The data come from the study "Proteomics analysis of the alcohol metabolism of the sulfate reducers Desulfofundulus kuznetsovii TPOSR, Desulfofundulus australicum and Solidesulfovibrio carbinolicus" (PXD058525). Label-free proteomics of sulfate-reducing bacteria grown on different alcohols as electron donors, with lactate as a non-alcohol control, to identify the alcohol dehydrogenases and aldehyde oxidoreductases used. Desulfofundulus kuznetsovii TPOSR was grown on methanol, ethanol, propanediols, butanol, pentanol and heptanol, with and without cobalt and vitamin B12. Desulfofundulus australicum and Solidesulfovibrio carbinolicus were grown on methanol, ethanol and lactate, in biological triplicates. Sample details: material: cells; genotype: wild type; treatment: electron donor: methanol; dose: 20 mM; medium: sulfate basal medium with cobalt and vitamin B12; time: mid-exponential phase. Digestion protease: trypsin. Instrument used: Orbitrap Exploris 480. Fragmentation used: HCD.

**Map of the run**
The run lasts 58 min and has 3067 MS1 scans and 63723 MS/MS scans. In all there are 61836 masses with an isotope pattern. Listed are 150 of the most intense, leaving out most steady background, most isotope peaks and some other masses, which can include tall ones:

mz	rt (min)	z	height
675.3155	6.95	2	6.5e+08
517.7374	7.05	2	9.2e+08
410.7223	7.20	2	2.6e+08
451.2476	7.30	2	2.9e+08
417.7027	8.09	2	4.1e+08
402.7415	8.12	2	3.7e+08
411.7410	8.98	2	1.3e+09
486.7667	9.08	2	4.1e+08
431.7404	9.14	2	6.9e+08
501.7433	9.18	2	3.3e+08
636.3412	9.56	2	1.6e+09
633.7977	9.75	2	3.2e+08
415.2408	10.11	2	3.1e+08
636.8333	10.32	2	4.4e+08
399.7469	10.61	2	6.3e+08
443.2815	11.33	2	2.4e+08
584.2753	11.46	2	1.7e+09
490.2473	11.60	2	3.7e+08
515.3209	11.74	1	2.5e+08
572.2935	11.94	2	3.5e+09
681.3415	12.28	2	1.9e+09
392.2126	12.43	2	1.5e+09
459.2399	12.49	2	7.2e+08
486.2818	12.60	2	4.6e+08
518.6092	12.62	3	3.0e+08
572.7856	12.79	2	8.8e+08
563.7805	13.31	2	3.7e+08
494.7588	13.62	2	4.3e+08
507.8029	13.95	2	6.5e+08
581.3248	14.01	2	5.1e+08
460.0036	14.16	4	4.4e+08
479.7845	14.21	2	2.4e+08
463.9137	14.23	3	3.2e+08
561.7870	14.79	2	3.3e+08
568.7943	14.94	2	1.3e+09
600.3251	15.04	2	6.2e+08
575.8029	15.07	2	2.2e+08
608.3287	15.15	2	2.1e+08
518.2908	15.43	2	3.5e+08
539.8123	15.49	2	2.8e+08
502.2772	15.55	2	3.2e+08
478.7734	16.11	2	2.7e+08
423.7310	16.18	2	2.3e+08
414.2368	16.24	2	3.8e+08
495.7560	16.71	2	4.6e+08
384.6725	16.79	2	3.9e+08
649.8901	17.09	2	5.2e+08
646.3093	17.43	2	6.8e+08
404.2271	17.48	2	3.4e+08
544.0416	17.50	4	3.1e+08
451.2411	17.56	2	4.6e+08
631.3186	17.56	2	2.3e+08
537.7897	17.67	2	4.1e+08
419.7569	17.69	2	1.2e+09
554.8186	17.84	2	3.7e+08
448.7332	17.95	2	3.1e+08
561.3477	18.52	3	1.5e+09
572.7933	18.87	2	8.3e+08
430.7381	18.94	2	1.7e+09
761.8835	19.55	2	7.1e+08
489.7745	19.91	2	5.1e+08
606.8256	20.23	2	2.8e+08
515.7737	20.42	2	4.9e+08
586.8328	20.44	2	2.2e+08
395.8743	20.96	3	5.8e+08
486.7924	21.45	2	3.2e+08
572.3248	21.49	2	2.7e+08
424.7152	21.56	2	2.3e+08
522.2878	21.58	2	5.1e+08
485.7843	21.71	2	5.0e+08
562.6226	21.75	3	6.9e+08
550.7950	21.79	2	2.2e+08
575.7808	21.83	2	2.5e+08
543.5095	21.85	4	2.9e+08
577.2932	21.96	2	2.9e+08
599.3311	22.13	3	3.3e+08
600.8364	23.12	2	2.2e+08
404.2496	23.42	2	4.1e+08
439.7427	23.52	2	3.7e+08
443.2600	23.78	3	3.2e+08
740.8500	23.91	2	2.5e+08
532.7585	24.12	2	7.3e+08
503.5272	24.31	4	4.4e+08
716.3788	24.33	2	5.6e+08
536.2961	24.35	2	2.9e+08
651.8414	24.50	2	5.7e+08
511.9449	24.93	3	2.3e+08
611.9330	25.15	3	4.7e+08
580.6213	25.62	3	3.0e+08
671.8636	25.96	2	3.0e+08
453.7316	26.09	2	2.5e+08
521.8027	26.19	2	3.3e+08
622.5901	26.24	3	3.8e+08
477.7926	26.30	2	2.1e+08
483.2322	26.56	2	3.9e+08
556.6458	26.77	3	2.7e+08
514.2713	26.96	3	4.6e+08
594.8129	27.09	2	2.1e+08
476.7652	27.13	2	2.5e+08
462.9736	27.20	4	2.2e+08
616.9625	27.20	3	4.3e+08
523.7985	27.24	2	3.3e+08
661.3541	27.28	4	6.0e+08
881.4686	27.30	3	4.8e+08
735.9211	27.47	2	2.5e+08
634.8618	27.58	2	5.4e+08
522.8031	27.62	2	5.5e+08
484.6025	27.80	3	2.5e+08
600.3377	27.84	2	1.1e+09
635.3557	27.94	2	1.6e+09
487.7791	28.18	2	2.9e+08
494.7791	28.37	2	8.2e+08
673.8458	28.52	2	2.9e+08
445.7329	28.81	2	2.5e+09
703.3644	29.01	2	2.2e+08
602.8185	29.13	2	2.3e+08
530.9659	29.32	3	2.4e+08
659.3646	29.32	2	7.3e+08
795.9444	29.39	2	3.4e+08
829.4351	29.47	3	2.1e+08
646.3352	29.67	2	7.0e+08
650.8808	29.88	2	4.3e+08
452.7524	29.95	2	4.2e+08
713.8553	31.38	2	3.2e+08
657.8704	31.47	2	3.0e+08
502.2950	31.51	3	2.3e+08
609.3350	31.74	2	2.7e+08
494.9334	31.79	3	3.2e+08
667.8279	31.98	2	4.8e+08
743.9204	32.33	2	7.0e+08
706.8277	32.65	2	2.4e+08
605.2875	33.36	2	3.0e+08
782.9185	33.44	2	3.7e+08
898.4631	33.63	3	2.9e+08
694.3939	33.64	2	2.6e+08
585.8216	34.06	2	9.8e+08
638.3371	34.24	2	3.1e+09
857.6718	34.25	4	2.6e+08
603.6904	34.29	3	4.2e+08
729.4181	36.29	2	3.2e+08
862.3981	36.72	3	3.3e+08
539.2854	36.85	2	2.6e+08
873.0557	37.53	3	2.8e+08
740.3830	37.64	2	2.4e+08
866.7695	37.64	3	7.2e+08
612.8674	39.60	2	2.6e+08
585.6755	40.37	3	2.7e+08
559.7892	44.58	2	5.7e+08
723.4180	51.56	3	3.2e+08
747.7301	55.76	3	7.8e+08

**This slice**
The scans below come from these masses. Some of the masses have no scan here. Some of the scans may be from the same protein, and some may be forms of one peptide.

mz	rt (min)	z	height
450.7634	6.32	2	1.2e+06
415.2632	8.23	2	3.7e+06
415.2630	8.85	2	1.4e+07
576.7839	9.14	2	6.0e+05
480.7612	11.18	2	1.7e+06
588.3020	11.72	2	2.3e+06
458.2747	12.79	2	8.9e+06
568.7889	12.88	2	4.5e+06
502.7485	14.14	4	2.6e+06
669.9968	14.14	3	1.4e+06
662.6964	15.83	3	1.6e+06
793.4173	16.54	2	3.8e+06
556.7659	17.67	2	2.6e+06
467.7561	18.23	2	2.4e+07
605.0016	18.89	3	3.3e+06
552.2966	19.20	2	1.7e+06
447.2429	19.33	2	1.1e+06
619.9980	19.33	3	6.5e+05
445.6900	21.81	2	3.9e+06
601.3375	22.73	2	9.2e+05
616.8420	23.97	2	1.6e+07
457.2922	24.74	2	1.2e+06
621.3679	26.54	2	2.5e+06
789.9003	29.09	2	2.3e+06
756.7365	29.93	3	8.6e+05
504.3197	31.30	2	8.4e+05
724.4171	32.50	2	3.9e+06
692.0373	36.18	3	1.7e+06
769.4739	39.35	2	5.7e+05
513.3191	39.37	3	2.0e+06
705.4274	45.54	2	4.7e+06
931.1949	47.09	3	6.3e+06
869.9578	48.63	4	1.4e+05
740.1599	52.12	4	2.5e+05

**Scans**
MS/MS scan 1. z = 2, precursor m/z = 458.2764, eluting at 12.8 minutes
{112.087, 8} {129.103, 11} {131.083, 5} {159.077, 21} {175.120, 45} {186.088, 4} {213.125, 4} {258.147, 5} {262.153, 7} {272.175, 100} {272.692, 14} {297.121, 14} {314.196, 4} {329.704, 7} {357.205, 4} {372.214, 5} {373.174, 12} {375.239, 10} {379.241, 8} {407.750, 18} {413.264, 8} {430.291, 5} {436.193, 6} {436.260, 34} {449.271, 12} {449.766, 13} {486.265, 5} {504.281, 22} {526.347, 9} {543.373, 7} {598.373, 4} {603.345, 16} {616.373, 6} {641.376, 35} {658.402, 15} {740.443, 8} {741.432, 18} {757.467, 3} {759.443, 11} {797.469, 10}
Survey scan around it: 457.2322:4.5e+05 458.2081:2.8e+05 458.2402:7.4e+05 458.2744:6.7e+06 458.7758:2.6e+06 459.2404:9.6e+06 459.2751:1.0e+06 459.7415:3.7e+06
Candidates:
1. TGVDIVRR	0.99
Fragment ions: 112.087 R-NH3 immonium | 131.083 a2 | 159.077 b2 | 175.120 y1 | 258.147 b3 | 314.196 y2-NH3 | 329.704 y5++ | 373.174 b4 | 379.241 y6++ | 407.750 y7++ | 413.264 y3-NH3 | 430.291 y3 | 449.271 parent-H2O++ | 449.766 parent-NH3++ | 486.265 b5 | 526.347 y4-NH3 | 543.373 y4 | 641.376 y5-NH3 | 658.402 y5 | 740.443 y6-NH3 | 741.432 b7 | 757.467 y6 | 797.469 y7-NH3

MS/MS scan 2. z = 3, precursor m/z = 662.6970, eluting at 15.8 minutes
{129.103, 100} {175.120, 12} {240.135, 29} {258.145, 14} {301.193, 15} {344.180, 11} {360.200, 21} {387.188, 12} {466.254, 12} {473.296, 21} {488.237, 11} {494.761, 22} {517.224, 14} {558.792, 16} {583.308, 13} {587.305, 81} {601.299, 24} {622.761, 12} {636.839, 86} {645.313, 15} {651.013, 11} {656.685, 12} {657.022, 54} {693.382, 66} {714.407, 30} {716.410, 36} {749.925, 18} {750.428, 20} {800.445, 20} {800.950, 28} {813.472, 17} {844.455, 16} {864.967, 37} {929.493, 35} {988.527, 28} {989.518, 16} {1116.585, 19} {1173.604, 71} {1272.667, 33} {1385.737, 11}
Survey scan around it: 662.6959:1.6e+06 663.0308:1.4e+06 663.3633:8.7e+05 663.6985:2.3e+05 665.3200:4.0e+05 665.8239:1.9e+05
Candidates:
1. KEETIIVGGAGSQDKINAR	0.99
Fragment ions: 175.120 y1 | 240.135 b2-H2O | 258.145 b2 | 301.193 y5++ | 344.180 internal ETI | 360.200 y3 | 387.188 b3 | 466.254 y8++ | 488.237 b4 | 494.761 y9++ | 558.792 y11++ | 583.308 b5-H2O | 587.305 y12++ | 636.839 y13++ | 656.685 parent-H2O+++ | 657.022 parent-NH3+++ | 693.382 y14++ | 714.407 b6 | 716.410 y6 | 749.925 y15++ | 750.428 y15++ isotope | 800.445 y16++ | 800.950 y16++ isotope | 813.472 b7 | 844.455 y7 | 864.967 y17++ | 929.493 y18++ | 988.527 y9 | 1116.585 y11 | 1173.604 y12 | 1272.667 y13 | 1385.737 y14

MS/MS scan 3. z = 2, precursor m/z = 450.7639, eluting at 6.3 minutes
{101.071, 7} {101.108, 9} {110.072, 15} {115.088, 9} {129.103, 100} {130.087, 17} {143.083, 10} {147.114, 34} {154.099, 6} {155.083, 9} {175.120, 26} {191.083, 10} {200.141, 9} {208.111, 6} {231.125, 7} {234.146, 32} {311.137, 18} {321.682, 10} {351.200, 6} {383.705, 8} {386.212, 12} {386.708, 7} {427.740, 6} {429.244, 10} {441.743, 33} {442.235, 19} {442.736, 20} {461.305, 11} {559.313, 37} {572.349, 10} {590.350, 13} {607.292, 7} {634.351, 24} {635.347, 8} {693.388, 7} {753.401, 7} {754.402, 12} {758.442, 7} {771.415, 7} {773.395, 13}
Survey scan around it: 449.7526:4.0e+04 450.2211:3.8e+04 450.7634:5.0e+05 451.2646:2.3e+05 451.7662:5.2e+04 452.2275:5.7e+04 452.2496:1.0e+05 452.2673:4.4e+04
Candidates:
1. AAAKPVESK	0.95
Fragment ions: 101.108 K immonium | 115.088 a2 | 129.103 y1-H2O | 130.087 y1-NH3 | 143.083 b2 | 147.114 y1 | 234.146 y2 | 559.313 y5 | 754.402 b8 | 758.442 y7

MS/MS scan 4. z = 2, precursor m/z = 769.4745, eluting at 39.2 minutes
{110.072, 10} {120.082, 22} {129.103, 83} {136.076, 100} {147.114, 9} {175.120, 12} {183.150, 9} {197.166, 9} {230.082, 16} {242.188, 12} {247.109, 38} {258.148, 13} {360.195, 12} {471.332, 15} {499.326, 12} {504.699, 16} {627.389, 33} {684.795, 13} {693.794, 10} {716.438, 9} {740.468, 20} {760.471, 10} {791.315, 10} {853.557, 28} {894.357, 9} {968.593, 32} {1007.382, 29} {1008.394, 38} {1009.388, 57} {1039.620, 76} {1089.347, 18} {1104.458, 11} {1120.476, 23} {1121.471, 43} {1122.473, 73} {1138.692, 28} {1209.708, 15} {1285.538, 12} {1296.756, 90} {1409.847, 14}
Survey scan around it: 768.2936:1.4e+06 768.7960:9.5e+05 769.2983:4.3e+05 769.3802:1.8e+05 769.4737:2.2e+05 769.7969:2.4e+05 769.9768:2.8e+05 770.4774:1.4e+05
Candidates:
1. KISAVADLLPILER	0.99
Fragment ions: 175.120 y1 | 242.188 b2 | 258.148 internal SAV | 471.332 a5 | 499.326 b5 | 627.389 y5 | 740.468 y6 | 760.471 parent-H2O++ | 853.557 y7 | 968.593 y8 | 1039.620 y9 | 1138.692 y10 | 1296.756 y12 | 1409.847 y13

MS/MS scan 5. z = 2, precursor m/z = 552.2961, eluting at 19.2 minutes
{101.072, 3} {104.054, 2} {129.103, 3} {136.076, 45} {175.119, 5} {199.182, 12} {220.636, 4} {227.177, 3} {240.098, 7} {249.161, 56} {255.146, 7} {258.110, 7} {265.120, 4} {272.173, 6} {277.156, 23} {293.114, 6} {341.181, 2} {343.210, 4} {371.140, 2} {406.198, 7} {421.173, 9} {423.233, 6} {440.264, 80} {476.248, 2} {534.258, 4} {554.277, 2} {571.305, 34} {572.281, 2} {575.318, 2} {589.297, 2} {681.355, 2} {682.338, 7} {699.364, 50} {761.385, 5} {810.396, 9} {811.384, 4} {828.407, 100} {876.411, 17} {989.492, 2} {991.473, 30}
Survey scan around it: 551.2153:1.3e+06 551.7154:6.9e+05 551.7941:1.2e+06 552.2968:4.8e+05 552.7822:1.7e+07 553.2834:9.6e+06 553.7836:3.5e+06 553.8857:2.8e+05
Candidates:
1. LLDGEVTEAR isolated at M+1	0.90
Fragment ions: 175.119 y1 | 199.182 a2 | 227.177 b2 | 476.248 y4 | 575.318 y5 | 761.385 y7 | 876.411 y8 | 989.492 y9

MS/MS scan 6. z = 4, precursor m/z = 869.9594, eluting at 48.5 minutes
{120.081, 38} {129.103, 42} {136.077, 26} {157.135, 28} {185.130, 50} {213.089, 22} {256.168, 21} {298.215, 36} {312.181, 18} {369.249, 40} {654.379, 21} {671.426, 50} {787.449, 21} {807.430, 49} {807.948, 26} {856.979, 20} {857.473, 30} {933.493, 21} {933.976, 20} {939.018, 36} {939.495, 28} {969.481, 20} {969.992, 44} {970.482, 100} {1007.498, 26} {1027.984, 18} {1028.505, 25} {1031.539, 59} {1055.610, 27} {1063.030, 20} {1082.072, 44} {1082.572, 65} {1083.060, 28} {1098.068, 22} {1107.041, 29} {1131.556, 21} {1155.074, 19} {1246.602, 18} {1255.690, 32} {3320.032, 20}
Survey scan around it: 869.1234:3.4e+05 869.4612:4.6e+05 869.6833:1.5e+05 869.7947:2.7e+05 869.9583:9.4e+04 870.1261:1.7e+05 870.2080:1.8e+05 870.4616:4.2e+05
Candidates:
1. VKALPDGMGFNALTGEYVNMIEAGIVDPAKVTR	0.60
Fragment ions: 120.081 F immonium | 136.077 Y immonium | 671.426 y6 | 807.430 y15++ | 856.979 y16++ | 857.473 y16++ isotope | 1031.539 y19++ | 1055.610 y10 | 1082.072 y20++ | 1082.572 y20++ isotope | 1255.690 y12

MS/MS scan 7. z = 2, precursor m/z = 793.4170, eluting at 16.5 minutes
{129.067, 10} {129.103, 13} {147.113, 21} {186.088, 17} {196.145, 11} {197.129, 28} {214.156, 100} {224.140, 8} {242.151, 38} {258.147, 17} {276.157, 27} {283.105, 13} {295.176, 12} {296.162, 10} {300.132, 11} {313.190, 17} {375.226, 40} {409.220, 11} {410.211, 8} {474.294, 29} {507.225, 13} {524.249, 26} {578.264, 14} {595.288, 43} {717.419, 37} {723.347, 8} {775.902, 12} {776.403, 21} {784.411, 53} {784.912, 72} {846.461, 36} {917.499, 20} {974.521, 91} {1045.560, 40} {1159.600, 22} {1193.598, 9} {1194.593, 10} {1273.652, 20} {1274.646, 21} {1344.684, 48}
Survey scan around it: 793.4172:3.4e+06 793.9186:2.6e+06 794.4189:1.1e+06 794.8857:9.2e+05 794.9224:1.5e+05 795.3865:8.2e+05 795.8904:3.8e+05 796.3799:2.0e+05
Candidates:
1. QIANNAGAEGSVVVEK	0.99
Fragment ions: 129.067 internal AG | 129.103 y1-H2O | 147.113 y1 | 186.088 internal AN | 214.156 a2 | 224.140 b2-H2O | 242.151 b2 | 258.147 y2-H2O | 276.157 y2 | 295.176 b3-H2O | 296.162 b3-NH3 | 300.132 internal ANN | 313.190 b3 | 375.226 y3 | 409.220 b4-H2O | 474.294 y4 | 524.249 b5-NH3 | 595.288 b6-NH3 | 717.419 y7 | 723.347 b8-NH3 | 784.411 parent-H2O++ | 784.912 parent-H2O++ isotope | 846.461 y8 | 917.499 y9 | 974.521 y10 | 1045.560 y11 | 1159.600 y12 | 1193.598 b13-H2O | 1194.593 b13-NH3 | 1273.652 y13 | 1274.646 y13 isotope | 1344.684 y14

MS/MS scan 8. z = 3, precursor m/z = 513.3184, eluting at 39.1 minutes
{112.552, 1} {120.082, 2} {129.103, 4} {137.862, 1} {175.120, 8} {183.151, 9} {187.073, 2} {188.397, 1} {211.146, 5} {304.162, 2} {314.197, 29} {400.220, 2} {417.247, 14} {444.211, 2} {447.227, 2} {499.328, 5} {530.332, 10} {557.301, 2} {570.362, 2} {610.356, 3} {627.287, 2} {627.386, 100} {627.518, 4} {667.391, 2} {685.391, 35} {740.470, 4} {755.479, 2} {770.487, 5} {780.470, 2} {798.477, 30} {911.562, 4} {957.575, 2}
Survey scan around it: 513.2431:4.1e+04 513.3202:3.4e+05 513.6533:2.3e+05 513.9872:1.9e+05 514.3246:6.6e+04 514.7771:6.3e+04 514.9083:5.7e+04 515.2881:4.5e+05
Same neutral mass as scan 4, at another charge and at about the same time. The peaks in common include scan 4's b5, y1, y5 and y6.
Candidates:
1. KISAVADLLPILER	0.99
Fragment ions: 175.120 y1 | 183.151 internal LP-CO | 187.073 internal AD | 211.146 internal LP | 304.162 y2 | 314.197 y5++ | 400.220 y3-NH3 | 417.247 y3 | 499.328 b5 | 530.332 y4 | 570.362 b6 | 610.356 y5-NH3 | 627.386 y5 | 685.391 b7 | 740.470 y6 | 780.470 b8-H2O | 798.477 b8 | 911.562 b9

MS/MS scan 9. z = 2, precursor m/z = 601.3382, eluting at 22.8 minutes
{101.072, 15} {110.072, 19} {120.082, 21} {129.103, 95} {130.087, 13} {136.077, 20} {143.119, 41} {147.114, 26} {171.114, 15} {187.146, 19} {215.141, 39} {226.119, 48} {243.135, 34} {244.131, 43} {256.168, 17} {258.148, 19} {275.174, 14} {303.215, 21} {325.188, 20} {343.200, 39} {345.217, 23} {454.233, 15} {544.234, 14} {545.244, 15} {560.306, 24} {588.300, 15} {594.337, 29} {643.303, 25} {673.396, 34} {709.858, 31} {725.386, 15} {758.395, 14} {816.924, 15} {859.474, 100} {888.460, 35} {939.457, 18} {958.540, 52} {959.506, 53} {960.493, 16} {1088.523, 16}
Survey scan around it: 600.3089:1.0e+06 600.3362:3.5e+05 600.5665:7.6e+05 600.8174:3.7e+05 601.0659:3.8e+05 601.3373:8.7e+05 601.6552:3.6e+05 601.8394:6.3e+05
Candidates:
1. DKVWIDAVQK	0.99
Fragment ions: 101.072 Q immonium | 129.103 y1-H2O | 130.087 y1-NH3 | 147.114 y1 | 226.119 b2-H2O | 244.131 b2 | 258.148 y2-NH3 | 275.174 y2 | 325.188 b3-H2O | 343.200 b3 | 560.306 y5 | 673.396 y6 | 859.474 y7 | 958.540 y8

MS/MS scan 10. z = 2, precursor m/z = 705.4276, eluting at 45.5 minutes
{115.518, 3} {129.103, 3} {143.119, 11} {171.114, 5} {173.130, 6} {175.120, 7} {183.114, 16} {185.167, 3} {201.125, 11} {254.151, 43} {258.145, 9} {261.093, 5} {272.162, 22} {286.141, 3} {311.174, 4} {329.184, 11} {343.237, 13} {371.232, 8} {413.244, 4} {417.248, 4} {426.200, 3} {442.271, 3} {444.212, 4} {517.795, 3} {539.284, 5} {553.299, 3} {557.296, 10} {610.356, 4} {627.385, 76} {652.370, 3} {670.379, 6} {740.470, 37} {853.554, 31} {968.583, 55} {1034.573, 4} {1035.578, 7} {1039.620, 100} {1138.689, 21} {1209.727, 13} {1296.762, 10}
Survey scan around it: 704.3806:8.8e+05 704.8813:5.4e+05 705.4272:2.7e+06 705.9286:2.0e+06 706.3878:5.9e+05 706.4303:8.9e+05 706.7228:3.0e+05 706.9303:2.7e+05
Compared with scan 8, this peptide measures about 128.09 Da lighter. Shared peaks include scan 8's y1, y3, y5 and y6. Shifted by that mass: that scan's b5 to 371.232 (b4 here), b6 to 442.271 (b5 here), b7 to 557.296 (b6 here), b8 to 670.379 (b7 here).
Candidates:
1. ISAVADLLPILER	0.99
Fragment ions: 143.119 internal AV-CO | 171.114 internal AV | 173.130 a2 | 175.120 y1 | 183.114 b2-H2O | 201.125 b2 | 254.151 b3-H2O | 258.145 internal SAV | 272.162 b3 | 286.141 internal VAD | 329.184 internal SAVA | 343.237 a4 | 371.232 b4 | 413.244 internal ADLL | 417.248 y3 | 442.271 b5 | 539.284 b6-H2O | 557.296 b6 | 610.356 y5-NH3 | 627.385 y5 | 652.370 b7-H2O | 670.379 b7 | 740.470 y6 | 853.554 y7 | 968.583 y8 | 1039.620 y9 | 1138.689 y10 | 1209.727 y11 | 1296.762 y12

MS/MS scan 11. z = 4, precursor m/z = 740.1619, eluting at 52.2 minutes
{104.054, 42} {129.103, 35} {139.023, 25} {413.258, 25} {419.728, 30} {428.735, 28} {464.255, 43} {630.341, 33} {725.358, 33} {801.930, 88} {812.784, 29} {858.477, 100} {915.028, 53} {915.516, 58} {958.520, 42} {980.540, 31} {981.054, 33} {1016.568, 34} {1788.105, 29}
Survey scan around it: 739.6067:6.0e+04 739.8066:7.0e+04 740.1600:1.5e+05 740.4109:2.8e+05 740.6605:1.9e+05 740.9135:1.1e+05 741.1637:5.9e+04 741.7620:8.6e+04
Candidates:
1. SALQNAASIAAMILTTETLVAEKPEKEK	0.60
Fragment ions: 104.054 M immonium | 129.103 y1-H2O | 630.341 y5 | 725.358 b8-H2O | 801.930 y14++ | 858.477 y15++ | 915.028 y16++ | 958.520 y8 | 980.540 y17++

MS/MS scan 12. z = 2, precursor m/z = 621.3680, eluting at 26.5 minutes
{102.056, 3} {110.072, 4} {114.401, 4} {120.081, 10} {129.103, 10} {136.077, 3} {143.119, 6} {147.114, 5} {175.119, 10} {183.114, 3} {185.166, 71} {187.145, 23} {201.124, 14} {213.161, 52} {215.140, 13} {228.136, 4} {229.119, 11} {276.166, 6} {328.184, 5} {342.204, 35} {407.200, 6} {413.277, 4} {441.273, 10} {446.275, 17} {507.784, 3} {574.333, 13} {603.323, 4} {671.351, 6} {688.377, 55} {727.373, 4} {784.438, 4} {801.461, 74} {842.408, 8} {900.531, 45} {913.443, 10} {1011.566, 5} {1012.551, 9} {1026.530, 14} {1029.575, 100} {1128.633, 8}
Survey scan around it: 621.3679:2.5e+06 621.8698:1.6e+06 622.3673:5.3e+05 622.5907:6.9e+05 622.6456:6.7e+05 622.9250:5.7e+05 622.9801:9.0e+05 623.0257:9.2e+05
Candidates:
1. LVEVLNQGLTR	0.99
Fragment ions: 102.056 E immonium | 175.119 y1 | 185.166 a2 | 187.145 internal LT-CO | 201.124 internal VE-CO | 213.161 b2 | 215.140 internal LT | 228.136 internal LN | 229.119 internal VE | 276.166 y2 | 342.204 b3 | 413.277 a4 | 441.273 b4 | 446.275 y4 | 574.333 y5 | 671.351 y6-NH3 | 688.377 y6 | 784.438 y7-NH3 | 801.461 y7 | 900.531 y8 | 1011.566 y9-H2O | 1012.551 y9-NH3 | 1029.575 y9 | 1128.633 y10

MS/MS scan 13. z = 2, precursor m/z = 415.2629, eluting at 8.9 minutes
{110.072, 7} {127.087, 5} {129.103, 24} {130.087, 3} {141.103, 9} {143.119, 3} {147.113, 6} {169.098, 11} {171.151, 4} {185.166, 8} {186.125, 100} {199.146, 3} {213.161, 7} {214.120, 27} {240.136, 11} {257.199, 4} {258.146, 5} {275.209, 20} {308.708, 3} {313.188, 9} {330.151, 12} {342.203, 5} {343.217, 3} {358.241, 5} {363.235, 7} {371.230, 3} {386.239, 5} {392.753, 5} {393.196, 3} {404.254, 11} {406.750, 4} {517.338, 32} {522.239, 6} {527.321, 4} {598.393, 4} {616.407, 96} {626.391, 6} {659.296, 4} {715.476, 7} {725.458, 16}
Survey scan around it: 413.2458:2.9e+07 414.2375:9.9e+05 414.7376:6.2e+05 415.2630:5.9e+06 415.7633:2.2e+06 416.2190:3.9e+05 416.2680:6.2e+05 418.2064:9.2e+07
Candidates:
1. NVVLEKK	0.95
Fragment ions: 129.103 y1-H2O | 130.087 y1-NH3 | 147.113 y1 | 171.151 internal VV-CO | 185.166 internal VL-CO | 186.125 a2 | 199.146 internal VV | 213.161 internal VL | 214.120 b2 | 240.136 internal EK-H2O | 257.199 y2-H2O | 258.146 internal EK | 275.209 y2 | 308.708 y5++ | 313.188 b3 | 342.203 internal VLE | 358.241 y6++ | 371.230 internal LEK | 386.239 y3-H2O | 404.254 y3 | 406.750 parent-NH3++ | 517.338 y4 | 598.393 y5-H2O | 616.407 y5 | 715.476 y6

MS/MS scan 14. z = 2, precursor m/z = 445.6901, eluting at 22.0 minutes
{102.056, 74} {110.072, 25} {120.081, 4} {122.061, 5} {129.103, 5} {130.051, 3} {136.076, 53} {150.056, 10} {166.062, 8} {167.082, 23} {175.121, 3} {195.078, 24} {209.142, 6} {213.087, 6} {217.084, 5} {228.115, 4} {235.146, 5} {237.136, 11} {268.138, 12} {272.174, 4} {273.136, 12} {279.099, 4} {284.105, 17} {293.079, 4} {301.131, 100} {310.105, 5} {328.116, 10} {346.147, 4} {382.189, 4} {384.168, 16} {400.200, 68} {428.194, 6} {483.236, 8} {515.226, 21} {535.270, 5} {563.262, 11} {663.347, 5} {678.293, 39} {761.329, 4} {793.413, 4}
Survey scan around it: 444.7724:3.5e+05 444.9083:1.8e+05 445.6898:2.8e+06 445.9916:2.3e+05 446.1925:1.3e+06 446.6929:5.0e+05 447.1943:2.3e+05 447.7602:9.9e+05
Candidates: no peptide assigned

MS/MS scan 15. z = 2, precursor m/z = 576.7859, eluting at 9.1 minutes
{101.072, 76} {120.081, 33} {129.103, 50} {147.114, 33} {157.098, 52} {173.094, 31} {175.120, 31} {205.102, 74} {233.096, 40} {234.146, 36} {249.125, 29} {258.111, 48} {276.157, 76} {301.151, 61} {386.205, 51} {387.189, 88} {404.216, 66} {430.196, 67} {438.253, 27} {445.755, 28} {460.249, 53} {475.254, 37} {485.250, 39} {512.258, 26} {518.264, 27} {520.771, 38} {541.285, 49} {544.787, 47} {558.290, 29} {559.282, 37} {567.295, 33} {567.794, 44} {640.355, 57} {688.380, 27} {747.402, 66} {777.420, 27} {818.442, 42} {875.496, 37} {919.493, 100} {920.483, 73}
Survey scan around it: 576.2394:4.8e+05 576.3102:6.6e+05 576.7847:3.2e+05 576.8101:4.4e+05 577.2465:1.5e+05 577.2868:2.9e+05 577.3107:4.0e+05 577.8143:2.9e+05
Candidates:
1. M(ox)DLHVTAHGR	0.90
Fragment ions: 175.120 y1 | 445.755 y8++ | 541.285 y5 | 544.787 parent-CH4SO++ | 640.355 y6 | 777.420 y7

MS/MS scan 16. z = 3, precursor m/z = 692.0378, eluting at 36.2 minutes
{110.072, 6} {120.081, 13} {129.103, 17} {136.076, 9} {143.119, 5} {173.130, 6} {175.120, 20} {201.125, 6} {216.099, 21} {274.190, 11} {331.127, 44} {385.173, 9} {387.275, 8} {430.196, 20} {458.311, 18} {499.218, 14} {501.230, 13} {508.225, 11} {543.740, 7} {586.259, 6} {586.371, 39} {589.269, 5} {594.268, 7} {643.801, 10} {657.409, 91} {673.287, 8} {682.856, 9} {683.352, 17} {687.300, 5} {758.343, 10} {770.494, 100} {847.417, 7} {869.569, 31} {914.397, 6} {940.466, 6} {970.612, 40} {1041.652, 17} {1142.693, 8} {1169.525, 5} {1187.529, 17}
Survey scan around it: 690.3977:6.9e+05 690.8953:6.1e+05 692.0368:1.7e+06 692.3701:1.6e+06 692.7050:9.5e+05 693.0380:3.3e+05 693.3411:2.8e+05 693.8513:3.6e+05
Candidates:
1. TNDVAGDGTTTATVLAQAIVR	0.99
Fragment ions: 173.130 internal TV-CO | 175.120 y1 | 201.125 internal TV | 216.099 b2 | 274.190 y2 | 331.127 b3 | 387.275 y3 | 430.196 b4 | 458.311 y4 | 501.230 b5 | 586.371 y5 | 657.409 y6 | 673.287 b7 | 770.494 y7 | 869.569 y8 | 914.397 b10-H2O | 970.612 y9 | 1041.652 y10 | 1142.693 y11 | 1187.529 b13-H2O

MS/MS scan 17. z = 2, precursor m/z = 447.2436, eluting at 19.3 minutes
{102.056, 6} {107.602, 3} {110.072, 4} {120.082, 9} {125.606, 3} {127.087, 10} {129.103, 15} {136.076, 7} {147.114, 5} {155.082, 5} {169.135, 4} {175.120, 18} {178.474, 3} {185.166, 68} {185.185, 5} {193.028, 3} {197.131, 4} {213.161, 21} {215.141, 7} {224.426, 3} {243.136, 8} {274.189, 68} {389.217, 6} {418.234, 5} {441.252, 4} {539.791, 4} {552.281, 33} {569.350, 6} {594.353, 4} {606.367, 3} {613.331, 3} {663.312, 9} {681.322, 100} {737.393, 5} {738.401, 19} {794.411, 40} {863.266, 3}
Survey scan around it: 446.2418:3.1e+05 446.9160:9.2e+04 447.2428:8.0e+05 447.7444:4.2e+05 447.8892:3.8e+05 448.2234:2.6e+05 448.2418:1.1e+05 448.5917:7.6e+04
Candidates:
1. LVEETFR	0.35
Fragment ions: 102.056 E immonium | 120.082 F immonium | 175.120 y1 | 185.166 a2 | 213.161 b2 | 552.281 y4 | 663.312 y5-H2O | 681.322 y5

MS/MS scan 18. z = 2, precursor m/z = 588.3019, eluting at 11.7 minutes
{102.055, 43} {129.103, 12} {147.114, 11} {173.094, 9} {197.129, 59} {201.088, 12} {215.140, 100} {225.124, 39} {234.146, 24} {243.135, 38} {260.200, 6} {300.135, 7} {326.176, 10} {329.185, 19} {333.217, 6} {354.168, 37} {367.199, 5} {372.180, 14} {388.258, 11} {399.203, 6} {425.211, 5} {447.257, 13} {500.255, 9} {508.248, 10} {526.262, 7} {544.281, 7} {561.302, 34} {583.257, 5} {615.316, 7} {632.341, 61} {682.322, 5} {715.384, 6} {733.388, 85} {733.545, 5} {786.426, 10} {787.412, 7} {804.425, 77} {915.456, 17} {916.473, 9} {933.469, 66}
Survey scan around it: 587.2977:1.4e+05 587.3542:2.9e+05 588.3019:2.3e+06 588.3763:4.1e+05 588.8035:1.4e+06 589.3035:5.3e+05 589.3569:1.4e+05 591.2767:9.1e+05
Candidates:
1. ELEATANNVSK	0.99
Fragment ions: 102.055 a1 | 129.103 y1-H2O | 147.114 y1 | 173.094 internal AT | 201.088 internal EA | 215.140 a2 | 225.124 b2-H2O | 234.146 y2 | 243.135 b2 | 300.135 internal ANN | 333.217 y3 | 354.168 b3-H2O | 367.199 y7++ | 372.180 b3 | 399.203 internal ANNV | 425.211 b4-H2O | 447.257 y4 | 544.281 y5-NH3 | 561.302 y5 | 615.316 y6-NH3 | 632.341 y6 | 715.384 y7-H2O | 733.388 y7 | 804.425 y8 | 915.456 y9-H2O | 933.469 y9

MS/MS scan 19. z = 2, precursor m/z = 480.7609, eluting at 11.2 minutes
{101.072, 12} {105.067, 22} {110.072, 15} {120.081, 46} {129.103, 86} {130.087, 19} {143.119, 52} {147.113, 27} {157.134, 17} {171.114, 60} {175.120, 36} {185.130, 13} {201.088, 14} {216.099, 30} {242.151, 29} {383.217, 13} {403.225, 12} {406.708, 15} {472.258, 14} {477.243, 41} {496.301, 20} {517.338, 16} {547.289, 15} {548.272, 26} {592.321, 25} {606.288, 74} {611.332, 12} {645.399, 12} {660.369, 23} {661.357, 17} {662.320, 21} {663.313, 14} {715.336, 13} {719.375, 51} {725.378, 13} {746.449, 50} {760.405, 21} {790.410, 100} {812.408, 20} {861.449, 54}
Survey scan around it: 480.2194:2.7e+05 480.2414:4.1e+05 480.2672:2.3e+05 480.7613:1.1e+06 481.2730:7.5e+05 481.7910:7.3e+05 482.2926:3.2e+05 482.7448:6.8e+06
Candidates:
1. VAALENSTR	0.98
Fragment ions: 143.119 a2 | 157.134 internal AL-CO | 171.114 b2 | 175.120 y1 | 185.130 internal AL | 242.151 b3 | 477.243 y4 | 606.288 y5 | 719.375 y6 | 790.410 y7 | 861.449 y8

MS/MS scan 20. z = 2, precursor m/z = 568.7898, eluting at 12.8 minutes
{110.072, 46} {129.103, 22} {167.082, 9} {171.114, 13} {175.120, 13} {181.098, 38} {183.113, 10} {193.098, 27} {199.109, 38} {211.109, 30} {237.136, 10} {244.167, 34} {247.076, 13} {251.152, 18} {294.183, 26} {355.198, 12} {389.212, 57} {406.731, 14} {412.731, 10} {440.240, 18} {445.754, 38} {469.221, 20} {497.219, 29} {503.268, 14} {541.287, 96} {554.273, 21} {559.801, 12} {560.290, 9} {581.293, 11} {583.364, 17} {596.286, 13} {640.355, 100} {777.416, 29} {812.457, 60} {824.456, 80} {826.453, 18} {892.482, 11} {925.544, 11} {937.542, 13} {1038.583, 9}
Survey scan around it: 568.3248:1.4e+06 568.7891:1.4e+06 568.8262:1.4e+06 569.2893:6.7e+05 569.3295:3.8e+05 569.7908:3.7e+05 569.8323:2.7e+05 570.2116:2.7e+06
Compared with scan 15, this peptide measures about 15.99 Da lighter. The peaks in common include that scan's y1, y5, y6, y7 and y8++.
Candidates:
1. MDLHVTAHGR	0.99
Fragment ions: 110.072 H immonium | 175.120 y1 | 237.136 internal HV | 247.076 b2 | 251.152 internal LH | 389.212 y7++ | 440.240 y4 | 445.754 y8++ | 497.219 b4 | 503.268 y9++ | 541.287 y5 | 596.286 b5 | 640.355 y6 | 777.416 y7

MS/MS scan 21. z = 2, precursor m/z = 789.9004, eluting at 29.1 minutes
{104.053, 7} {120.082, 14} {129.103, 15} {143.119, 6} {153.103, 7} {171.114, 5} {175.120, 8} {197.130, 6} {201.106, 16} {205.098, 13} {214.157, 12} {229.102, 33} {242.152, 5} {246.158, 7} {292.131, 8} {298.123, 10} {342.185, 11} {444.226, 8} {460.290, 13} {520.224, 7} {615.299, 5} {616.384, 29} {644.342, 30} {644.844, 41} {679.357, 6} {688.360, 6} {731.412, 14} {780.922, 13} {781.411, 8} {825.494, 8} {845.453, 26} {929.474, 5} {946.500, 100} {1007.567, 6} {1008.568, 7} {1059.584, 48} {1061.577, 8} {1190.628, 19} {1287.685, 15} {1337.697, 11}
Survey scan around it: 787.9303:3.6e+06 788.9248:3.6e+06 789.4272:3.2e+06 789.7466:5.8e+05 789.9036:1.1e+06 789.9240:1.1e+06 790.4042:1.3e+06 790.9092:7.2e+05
Candidates:
1. FGSPMITNDGVTIAR	0.90
Fragment ions: 104.053 M immonium | 120.082 F immonium | 175.120 y1 | 201.106 internal PM-CO | 205.098 b2 | 229.102 internal PM | 246.158 y2 | 292.131 b3 | 342.185 internal PMI | 460.290 y4 | 520.224 b5 | 615.299 b6-H2O | 616.384 y6 | 644.342 y12++ | 644.844 y12++ isotope | 731.412 y7 | 845.453 y8 | 929.474 y9-NH3 | 946.500 y9 | 1059.584 y10 | 1190.628 y11 | 1287.685 y12

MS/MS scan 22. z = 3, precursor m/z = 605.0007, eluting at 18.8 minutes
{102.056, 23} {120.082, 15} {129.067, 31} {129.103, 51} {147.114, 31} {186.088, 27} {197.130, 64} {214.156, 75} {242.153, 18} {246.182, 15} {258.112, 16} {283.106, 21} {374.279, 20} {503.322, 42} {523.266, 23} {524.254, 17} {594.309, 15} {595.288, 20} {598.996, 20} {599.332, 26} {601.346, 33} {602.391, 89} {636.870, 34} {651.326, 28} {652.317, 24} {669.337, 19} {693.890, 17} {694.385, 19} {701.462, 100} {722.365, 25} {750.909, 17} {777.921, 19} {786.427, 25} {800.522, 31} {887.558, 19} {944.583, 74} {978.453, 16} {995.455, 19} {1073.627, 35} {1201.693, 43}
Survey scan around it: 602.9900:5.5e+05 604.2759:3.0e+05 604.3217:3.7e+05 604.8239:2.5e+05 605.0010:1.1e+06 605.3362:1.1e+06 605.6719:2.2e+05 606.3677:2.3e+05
Against scan 7, this peptide measures about 227.16 Da heavier. Recurring here: that scan's b2 and y1. Shifted by that mass: scan 7's y2 to 503.322 (y4 here), y3 to 602.391 (y5 here), y4 to 701.462 (y6 here), y7 to 944.583 (y9 here), y8 to 1073.627 (y10 here).
Candidates:
1. QIANNAGAEGSVVVEKVK	0.99
Fragment ions: 102.056 E immonium | 129.067 internal AG | 129.103 y1-H2O | 147.114 y1 | 186.088 internal AN | 214.156 a2 | 242.153 b2 | 246.182 y2 | 258.112 internal GAE | 374.279 y3 | 503.322 y4 | 523.266 b5-H2O | 524.254 b5-NH3 | 594.309 b6-H2O | 595.288 b6-NH3 | 598.996 parent-H2O+++ | 599.332 parent-NH3+++ | 601.346 y12++ | 602.391 y5 | 636.870 y13++ | 651.326 b7-H2O | 669.337 b7 | 693.890 y14++ | 701.462 y6 | 722.365 b8-H2O | 750.909 y15++ | 777.921 y16-NH3++ | 786.427 y16++ | 800.522 y7 | 887.558 y8 | 944.583 y9 | 995.455 b11-H2O | 1073.627 y10 | 1201.693 y12

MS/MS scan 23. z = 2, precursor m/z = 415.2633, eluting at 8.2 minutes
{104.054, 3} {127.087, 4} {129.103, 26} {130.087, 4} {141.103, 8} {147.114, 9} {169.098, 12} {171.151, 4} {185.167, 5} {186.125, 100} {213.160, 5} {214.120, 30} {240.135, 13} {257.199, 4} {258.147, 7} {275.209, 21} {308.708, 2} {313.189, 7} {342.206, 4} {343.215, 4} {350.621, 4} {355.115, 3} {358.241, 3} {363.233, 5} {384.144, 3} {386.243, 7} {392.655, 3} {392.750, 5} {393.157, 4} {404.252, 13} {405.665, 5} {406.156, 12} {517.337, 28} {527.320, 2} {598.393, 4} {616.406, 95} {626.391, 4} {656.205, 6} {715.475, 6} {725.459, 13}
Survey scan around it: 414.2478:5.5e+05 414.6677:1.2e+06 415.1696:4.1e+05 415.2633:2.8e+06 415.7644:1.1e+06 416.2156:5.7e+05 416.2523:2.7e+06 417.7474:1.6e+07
The same precursor as scan 13. Recurring here: scan 13's y1, y2, y3, y4, y5, y5++, y6 and y6++.
Candidates:
1. NVVLEKK	0.90
Fragment ions: 129.103 y1-H2O | 130.087 y1-NH3 | 147.114 y1 | 185.167 internal VL-CO | 186.125 a2 | 213.160 internal VL | 214.120 b2 | 240.135 internal EK-H2O | 257.199 y2-H2O | 258.147 internal EK | 275.209 y2 | 308.708 y5++ | 313.189 b3 | 342.206 b6++ | 358.241 y6++ | 386.243 y3-H2O | 404.252 y3 | 517.337 y4 | 598.393 y5-H2O | 616.406 y5 | 715.475 y6

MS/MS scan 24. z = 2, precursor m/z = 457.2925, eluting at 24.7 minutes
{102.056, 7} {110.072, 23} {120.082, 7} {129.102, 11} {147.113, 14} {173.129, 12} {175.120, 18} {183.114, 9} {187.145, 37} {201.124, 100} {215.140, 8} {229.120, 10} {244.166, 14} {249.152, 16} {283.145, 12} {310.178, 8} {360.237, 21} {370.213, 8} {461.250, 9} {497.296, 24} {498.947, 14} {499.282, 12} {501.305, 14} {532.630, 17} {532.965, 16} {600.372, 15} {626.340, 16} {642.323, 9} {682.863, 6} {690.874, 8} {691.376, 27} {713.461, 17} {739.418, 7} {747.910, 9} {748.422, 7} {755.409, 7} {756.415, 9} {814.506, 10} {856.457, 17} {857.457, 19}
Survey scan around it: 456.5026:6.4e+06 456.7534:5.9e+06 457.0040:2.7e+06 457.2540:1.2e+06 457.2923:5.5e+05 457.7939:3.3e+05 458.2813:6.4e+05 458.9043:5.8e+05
Candidates:
1. VTLVSGLPK	0.99
Fragment ions: 129.102 y1-H2O | 147.113 y1 | 173.129 a2 | 183.114 b2-H2O | 201.124 b2 | 244.166 y2 | 501.305 y5 | 600.372 y6 | 713.461 y7 | 814.506 y8

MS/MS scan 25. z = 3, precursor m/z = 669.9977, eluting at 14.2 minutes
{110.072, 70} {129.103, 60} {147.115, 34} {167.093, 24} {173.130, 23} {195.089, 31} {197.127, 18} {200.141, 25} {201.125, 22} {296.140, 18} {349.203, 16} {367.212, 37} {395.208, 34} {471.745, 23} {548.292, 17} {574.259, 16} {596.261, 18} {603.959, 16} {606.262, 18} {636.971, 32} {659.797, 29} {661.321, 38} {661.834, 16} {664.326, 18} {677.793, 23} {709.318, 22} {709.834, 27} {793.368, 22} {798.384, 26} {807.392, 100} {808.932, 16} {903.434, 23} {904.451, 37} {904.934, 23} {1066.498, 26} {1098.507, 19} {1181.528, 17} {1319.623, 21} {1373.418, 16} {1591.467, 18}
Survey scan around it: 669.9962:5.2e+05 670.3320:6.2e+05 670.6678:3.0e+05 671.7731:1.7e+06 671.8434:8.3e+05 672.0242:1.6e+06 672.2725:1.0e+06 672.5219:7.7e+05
Candidates:
1. VTGHPVVHDYNDGHGYIK	0.99
Fragment ions: 110.072 H immonium | 129.103 y1-H2O | 147.115 y1 | 167.093 internal GH-CO | 173.130 a2 | 195.089 internal GH | 197.127 internal PV | 201.125 b2 | 367.212 a4 | 395.208 b4 | 471.745 b9++ | 636.971 y17+++ | 659.797 y11++ | 664.326 parent-NH3+++ | 793.368 b15++ | 798.384 y14-H2O++ | 807.392 y14++ | 903.434 y8 | 1066.498 y9 | 1181.528 y10

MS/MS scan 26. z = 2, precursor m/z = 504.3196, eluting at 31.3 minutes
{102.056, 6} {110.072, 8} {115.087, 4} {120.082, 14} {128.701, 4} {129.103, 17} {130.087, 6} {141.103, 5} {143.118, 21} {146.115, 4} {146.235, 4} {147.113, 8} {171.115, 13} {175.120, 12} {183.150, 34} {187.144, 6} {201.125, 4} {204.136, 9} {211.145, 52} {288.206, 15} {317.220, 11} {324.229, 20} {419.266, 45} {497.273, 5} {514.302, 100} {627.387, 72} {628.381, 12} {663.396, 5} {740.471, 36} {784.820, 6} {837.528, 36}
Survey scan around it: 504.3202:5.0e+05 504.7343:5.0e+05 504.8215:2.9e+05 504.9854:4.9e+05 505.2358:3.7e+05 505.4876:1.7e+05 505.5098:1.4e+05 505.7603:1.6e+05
Candidates:
1. VAPLLPELR	0.99
Fragment ions: 102.056 E immonium | 143.118 a2 | 171.115 b2 | 175.120 y1 | 183.150 internal PL-CO | 211.145 internal PL | 288.206 y2 | 324.229 internal PLL | 419.266 y7++ | 497.273 y4-NH3 | 514.302 y4 | 627.387 y5 | 740.471 y6 | 837.528 y7

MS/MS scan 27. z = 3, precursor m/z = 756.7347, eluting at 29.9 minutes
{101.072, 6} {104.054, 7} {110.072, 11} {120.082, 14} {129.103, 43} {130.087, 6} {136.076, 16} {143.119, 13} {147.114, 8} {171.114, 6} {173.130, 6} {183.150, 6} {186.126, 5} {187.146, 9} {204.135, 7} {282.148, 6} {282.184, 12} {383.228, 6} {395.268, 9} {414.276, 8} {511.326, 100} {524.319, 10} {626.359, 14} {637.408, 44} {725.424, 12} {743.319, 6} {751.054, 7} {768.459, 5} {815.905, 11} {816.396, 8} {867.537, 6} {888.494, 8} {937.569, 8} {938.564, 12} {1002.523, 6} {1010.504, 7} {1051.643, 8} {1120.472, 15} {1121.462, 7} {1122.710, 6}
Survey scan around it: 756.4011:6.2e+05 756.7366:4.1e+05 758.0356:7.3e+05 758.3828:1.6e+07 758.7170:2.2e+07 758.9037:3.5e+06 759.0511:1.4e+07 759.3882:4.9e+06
Candidates:
1. GGKPLALPPSMDTNYVDPPLGK isolated at M+1	0.90
Fragment ions: 104.054 M immonium | 129.103 y1-H2O | 130.087 y1-NH3 | 136.076 Y immonium | 143.119 internal LG-CO | 147.114 y1 | 171.114 internal LG | 186.126 y2-H2O | 204.135 y2 | 282.148 internal PPS | 282.184 internal PLA | 395.268 internal PLAL | 414.276 y4 | 511.326 y5 | 524.319 b6 | 626.359 y6 | 637.408 b7 | 725.424 y7 | 815.905 y15++ | 888.494 y8 | 1002.523 y9

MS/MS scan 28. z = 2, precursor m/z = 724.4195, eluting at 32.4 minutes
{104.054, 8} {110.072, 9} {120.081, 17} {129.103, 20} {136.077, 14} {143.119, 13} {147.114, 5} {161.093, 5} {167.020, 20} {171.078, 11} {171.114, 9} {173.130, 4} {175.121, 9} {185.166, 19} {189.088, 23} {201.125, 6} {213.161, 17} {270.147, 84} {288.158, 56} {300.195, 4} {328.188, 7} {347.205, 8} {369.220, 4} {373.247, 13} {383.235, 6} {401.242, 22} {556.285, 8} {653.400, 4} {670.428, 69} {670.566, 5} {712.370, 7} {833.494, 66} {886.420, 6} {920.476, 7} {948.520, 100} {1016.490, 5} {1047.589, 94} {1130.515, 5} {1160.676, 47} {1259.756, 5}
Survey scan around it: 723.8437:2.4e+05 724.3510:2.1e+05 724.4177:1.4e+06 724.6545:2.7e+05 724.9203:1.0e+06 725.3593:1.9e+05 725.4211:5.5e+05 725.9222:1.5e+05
Candidates:
1. TSVIVDYPIITAR	0.99
Fragment ions: 136.077 Y immonium | 161.093 a2 | 171.078 b2-H2O | 175.121 y1 | 185.166 internal VI-CO | 189.088 b2 | 213.161 internal VI | 270.147 b3-H2O | 288.158 b3 | 300.195 internal SVI | 328.188 internal IVD | 347.205 y3 | 373.247 a4 | 383.235 b4-H2O | 401.242 b4 | 653.400 y6-NH3 | 670.428 y6 | 833.494 y7 | 948.520 y8 | 1047.589 y9 | 1160.676 y10

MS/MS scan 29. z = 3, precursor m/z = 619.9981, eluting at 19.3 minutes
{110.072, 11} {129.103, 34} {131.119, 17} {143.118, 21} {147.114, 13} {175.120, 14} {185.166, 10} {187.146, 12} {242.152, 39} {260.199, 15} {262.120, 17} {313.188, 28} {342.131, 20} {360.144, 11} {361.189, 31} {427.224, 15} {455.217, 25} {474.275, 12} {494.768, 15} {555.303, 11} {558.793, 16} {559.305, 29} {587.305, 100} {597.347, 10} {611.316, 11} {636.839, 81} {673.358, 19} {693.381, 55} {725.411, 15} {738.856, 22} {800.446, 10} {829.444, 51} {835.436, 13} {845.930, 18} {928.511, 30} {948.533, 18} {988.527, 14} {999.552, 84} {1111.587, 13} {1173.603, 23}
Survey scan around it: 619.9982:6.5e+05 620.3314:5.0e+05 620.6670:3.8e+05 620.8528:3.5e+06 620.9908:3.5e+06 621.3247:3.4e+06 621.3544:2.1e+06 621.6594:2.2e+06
Against scan 2, the neutral mass is about 128.10 Da lighter. The peaks in common include scan 2's y9, y9++, y11++, y12, y12++, y13++, y14++ and y16++. Moved by the same mass: scan 2's b4 to 360.144 (b3 here).
Candidates:
1. EETIIVGGAGSQDKINAR	0.90
Fragment ions: 175.120 y1 | 342.131 b3-H2O | 360.144 b3 | 455.217 b4-H2O | 494.768 y9++ | 558.793 y11++ | 587.305 y12++ | 636.839 y13++ | 693.381 y14++ | 800.446 y16++ | 988.527 y9 | 1173.603 y12
Likely interfering peptide: LQAVGVNPVDTK, 2+, precursor 620.85. Ions: 147.114 y1 | 242.152 b2 | 313.188 b3 | 673.358 y6 | 829.444 y8 | 928.511 y9 | 999.552 y10

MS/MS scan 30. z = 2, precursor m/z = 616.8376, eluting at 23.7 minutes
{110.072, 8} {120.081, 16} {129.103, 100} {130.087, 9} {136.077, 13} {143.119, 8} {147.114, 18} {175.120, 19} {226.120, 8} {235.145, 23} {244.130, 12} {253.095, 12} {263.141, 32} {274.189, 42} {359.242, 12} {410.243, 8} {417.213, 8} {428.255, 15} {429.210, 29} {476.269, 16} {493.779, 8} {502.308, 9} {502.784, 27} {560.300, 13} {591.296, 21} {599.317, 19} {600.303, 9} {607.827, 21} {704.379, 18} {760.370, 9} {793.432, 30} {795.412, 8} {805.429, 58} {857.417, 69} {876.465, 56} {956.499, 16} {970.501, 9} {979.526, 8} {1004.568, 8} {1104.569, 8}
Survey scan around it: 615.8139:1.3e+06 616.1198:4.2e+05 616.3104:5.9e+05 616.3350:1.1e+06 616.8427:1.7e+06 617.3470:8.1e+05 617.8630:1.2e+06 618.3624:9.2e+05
Candidates:
1. LDKATIDMLGR	0.99
Fragment ions: 175.120 y1 | 410.243 b4-H2O | 428.255 b4 | 476.269 y4 | 493.779 y9-H2O++ | 502.784 y9++ | 560.300 y10++ | 591.296 y5 | 607.827 parent-H2O++ | 704.379 y6 | 805.429 y7 | 876.465 y8 | 1004.568 y9

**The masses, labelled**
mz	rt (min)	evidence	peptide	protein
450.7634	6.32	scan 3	AAAKPVESK	groEL
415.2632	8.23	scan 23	NVVLEKK	groEL
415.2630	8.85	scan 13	NVVLEKK	groEL
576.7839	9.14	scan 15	M(ox)DLHVTAHGR	Anti-sigma factor antagonist (A0A4P6HN96)
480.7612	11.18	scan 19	VAALENSTR	Type 1 glutamine amidotransferase domain-containing protein (A0A4P6HM33)
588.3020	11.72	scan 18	ELEATANNVSK	6-hydroxymethylpterin diphosphokinase MptE-like domain-containing protein (A0A4P6HVU0)
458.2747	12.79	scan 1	TGVDIVRR	groEL
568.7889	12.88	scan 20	MDLHVTAHGR	Anti-sigma factor antagonist (A0A4P6HN96)
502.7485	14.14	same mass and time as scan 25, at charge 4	VTGHPVVHDYNDGHGYIK	Type 1 glutamine amidotransferase domain-containing protein (A0A4P6HM33)
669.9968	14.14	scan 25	VTGHPVVHDYNDGHGYIK	Type 1 glutamine amidotransferase domain-containing protein (A0A4P6HM33)
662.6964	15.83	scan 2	KEETIIVGGAGSQDKINAR	groEL
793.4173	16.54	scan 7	QIANNAGAEGSVVVEK	groEL
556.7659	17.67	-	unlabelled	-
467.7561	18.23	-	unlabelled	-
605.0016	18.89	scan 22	QIANNAGAEGSVVVEKVK	groEL
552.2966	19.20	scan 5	LLDGEVTEAR isolated at M+1	6-hydroxymethylpterin diphosphokinase MptE-like domain-containing protein (A0A4P6HVU0)
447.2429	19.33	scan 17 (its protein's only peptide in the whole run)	LVEETFR (only a guess)	NAD(P)/FAD-dependent oxidoreductase (A0A6N7IR82), if the peptide is right (rests on one peptide)
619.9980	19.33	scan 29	EETIIVGGAGSQDKINAR	groEL
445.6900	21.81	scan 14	unlabelled	-
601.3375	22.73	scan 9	DKVWIDAVQK	6-hydroxymethylpterin diphosphokinase MptE-like domain-containing protein (A0A4P6HVU0)
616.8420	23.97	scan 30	LDKATIDMLGR	groEL
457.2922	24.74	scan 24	VTLVSGLPK	Anti-sigma factor antagonist (A0A4P6HN96)
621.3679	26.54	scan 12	LVEVLNQGLTR	Type 1 glutamine amidotransferase domain-containing protein (A0A4P6HM33)
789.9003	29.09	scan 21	FGSPMITNDGVTIAR	groEL
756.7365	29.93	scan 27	GGKPLALPPSMDTNYVDPPLGK isolated at M+1	Type 1 glutamine amidotransferase domain-containing protein (A0A4P6HM33)
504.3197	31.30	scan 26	VAPLLPELR	6-hydroxymethylpterin diphosphokinase MptE-like domain-containing protein (A0A4P6HVU0)
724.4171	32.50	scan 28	TSVIVDYPIITAR	Type 1 glutamine amidotransferase domain-containing protein (A0A4P6HM33)
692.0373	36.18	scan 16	TNDVAGDGTTTATVLAQAIVR	groEL
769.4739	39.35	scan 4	KISAVADLLPILER	groEL
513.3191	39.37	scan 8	KISAVADLLPILER	groEL
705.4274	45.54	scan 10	ISAVADLLPILER	groEL
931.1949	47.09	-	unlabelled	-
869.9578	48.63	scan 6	VKALPDGMGFNALTGEYVNMIEAGIVDPAKVTR (uncertain)	groEL, if the peptide is right
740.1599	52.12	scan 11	SALQNAASIAAMILTTETLVAEKPEKEK (uncertain)	groEL, if the peptide is right

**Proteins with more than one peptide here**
- Scans 1, 2, 3, 4, 7, 8, 10, 13, 16, 21, 22, 23, 29 and 30: 12 peptides of Chaperonin GroEL (groEL, A0A1M6E6S5, Desulfofundulus thermosubterraneus). These scans cover residues 37-58, 81-101, 133-141, 225-238, 308-318, 326-344, 437-444 and 452-469 of its 539 residues. Scans 6 and 11 may belong here too.
- Scans 5, 9, 18 and 26: 4 peptides of 6-hydroxymethylpterin diphosphokinase MptE-like domain-containing protein (C3Y92_20470, A0A4P6HVU0, Solidesulfovibrio carbinolicus). These scans cover residues 70-79, 156-164, 442-452 and 461-470 of its 697 residues.
- Scans 12, 19, 25, 27 and 28: 5 peptides of Type 1 glutamine amidotransferase domain-containing protein (C3Y92_13995, A0A4P6HM33, Solidesulfovibrio carbinolicus). These scans cover residues 71-92, 103-111, 217-234, 268-280 and 292-302 of its 305 residues.
- Scans 15, 20 and 24: 2 peptides of Anti-sigma factor antagonist (C3Y92_16330, A0A4P6HN96, Solidesulfovibrio carbinolicus). These scans cover residues 1-19 of its 113 residues.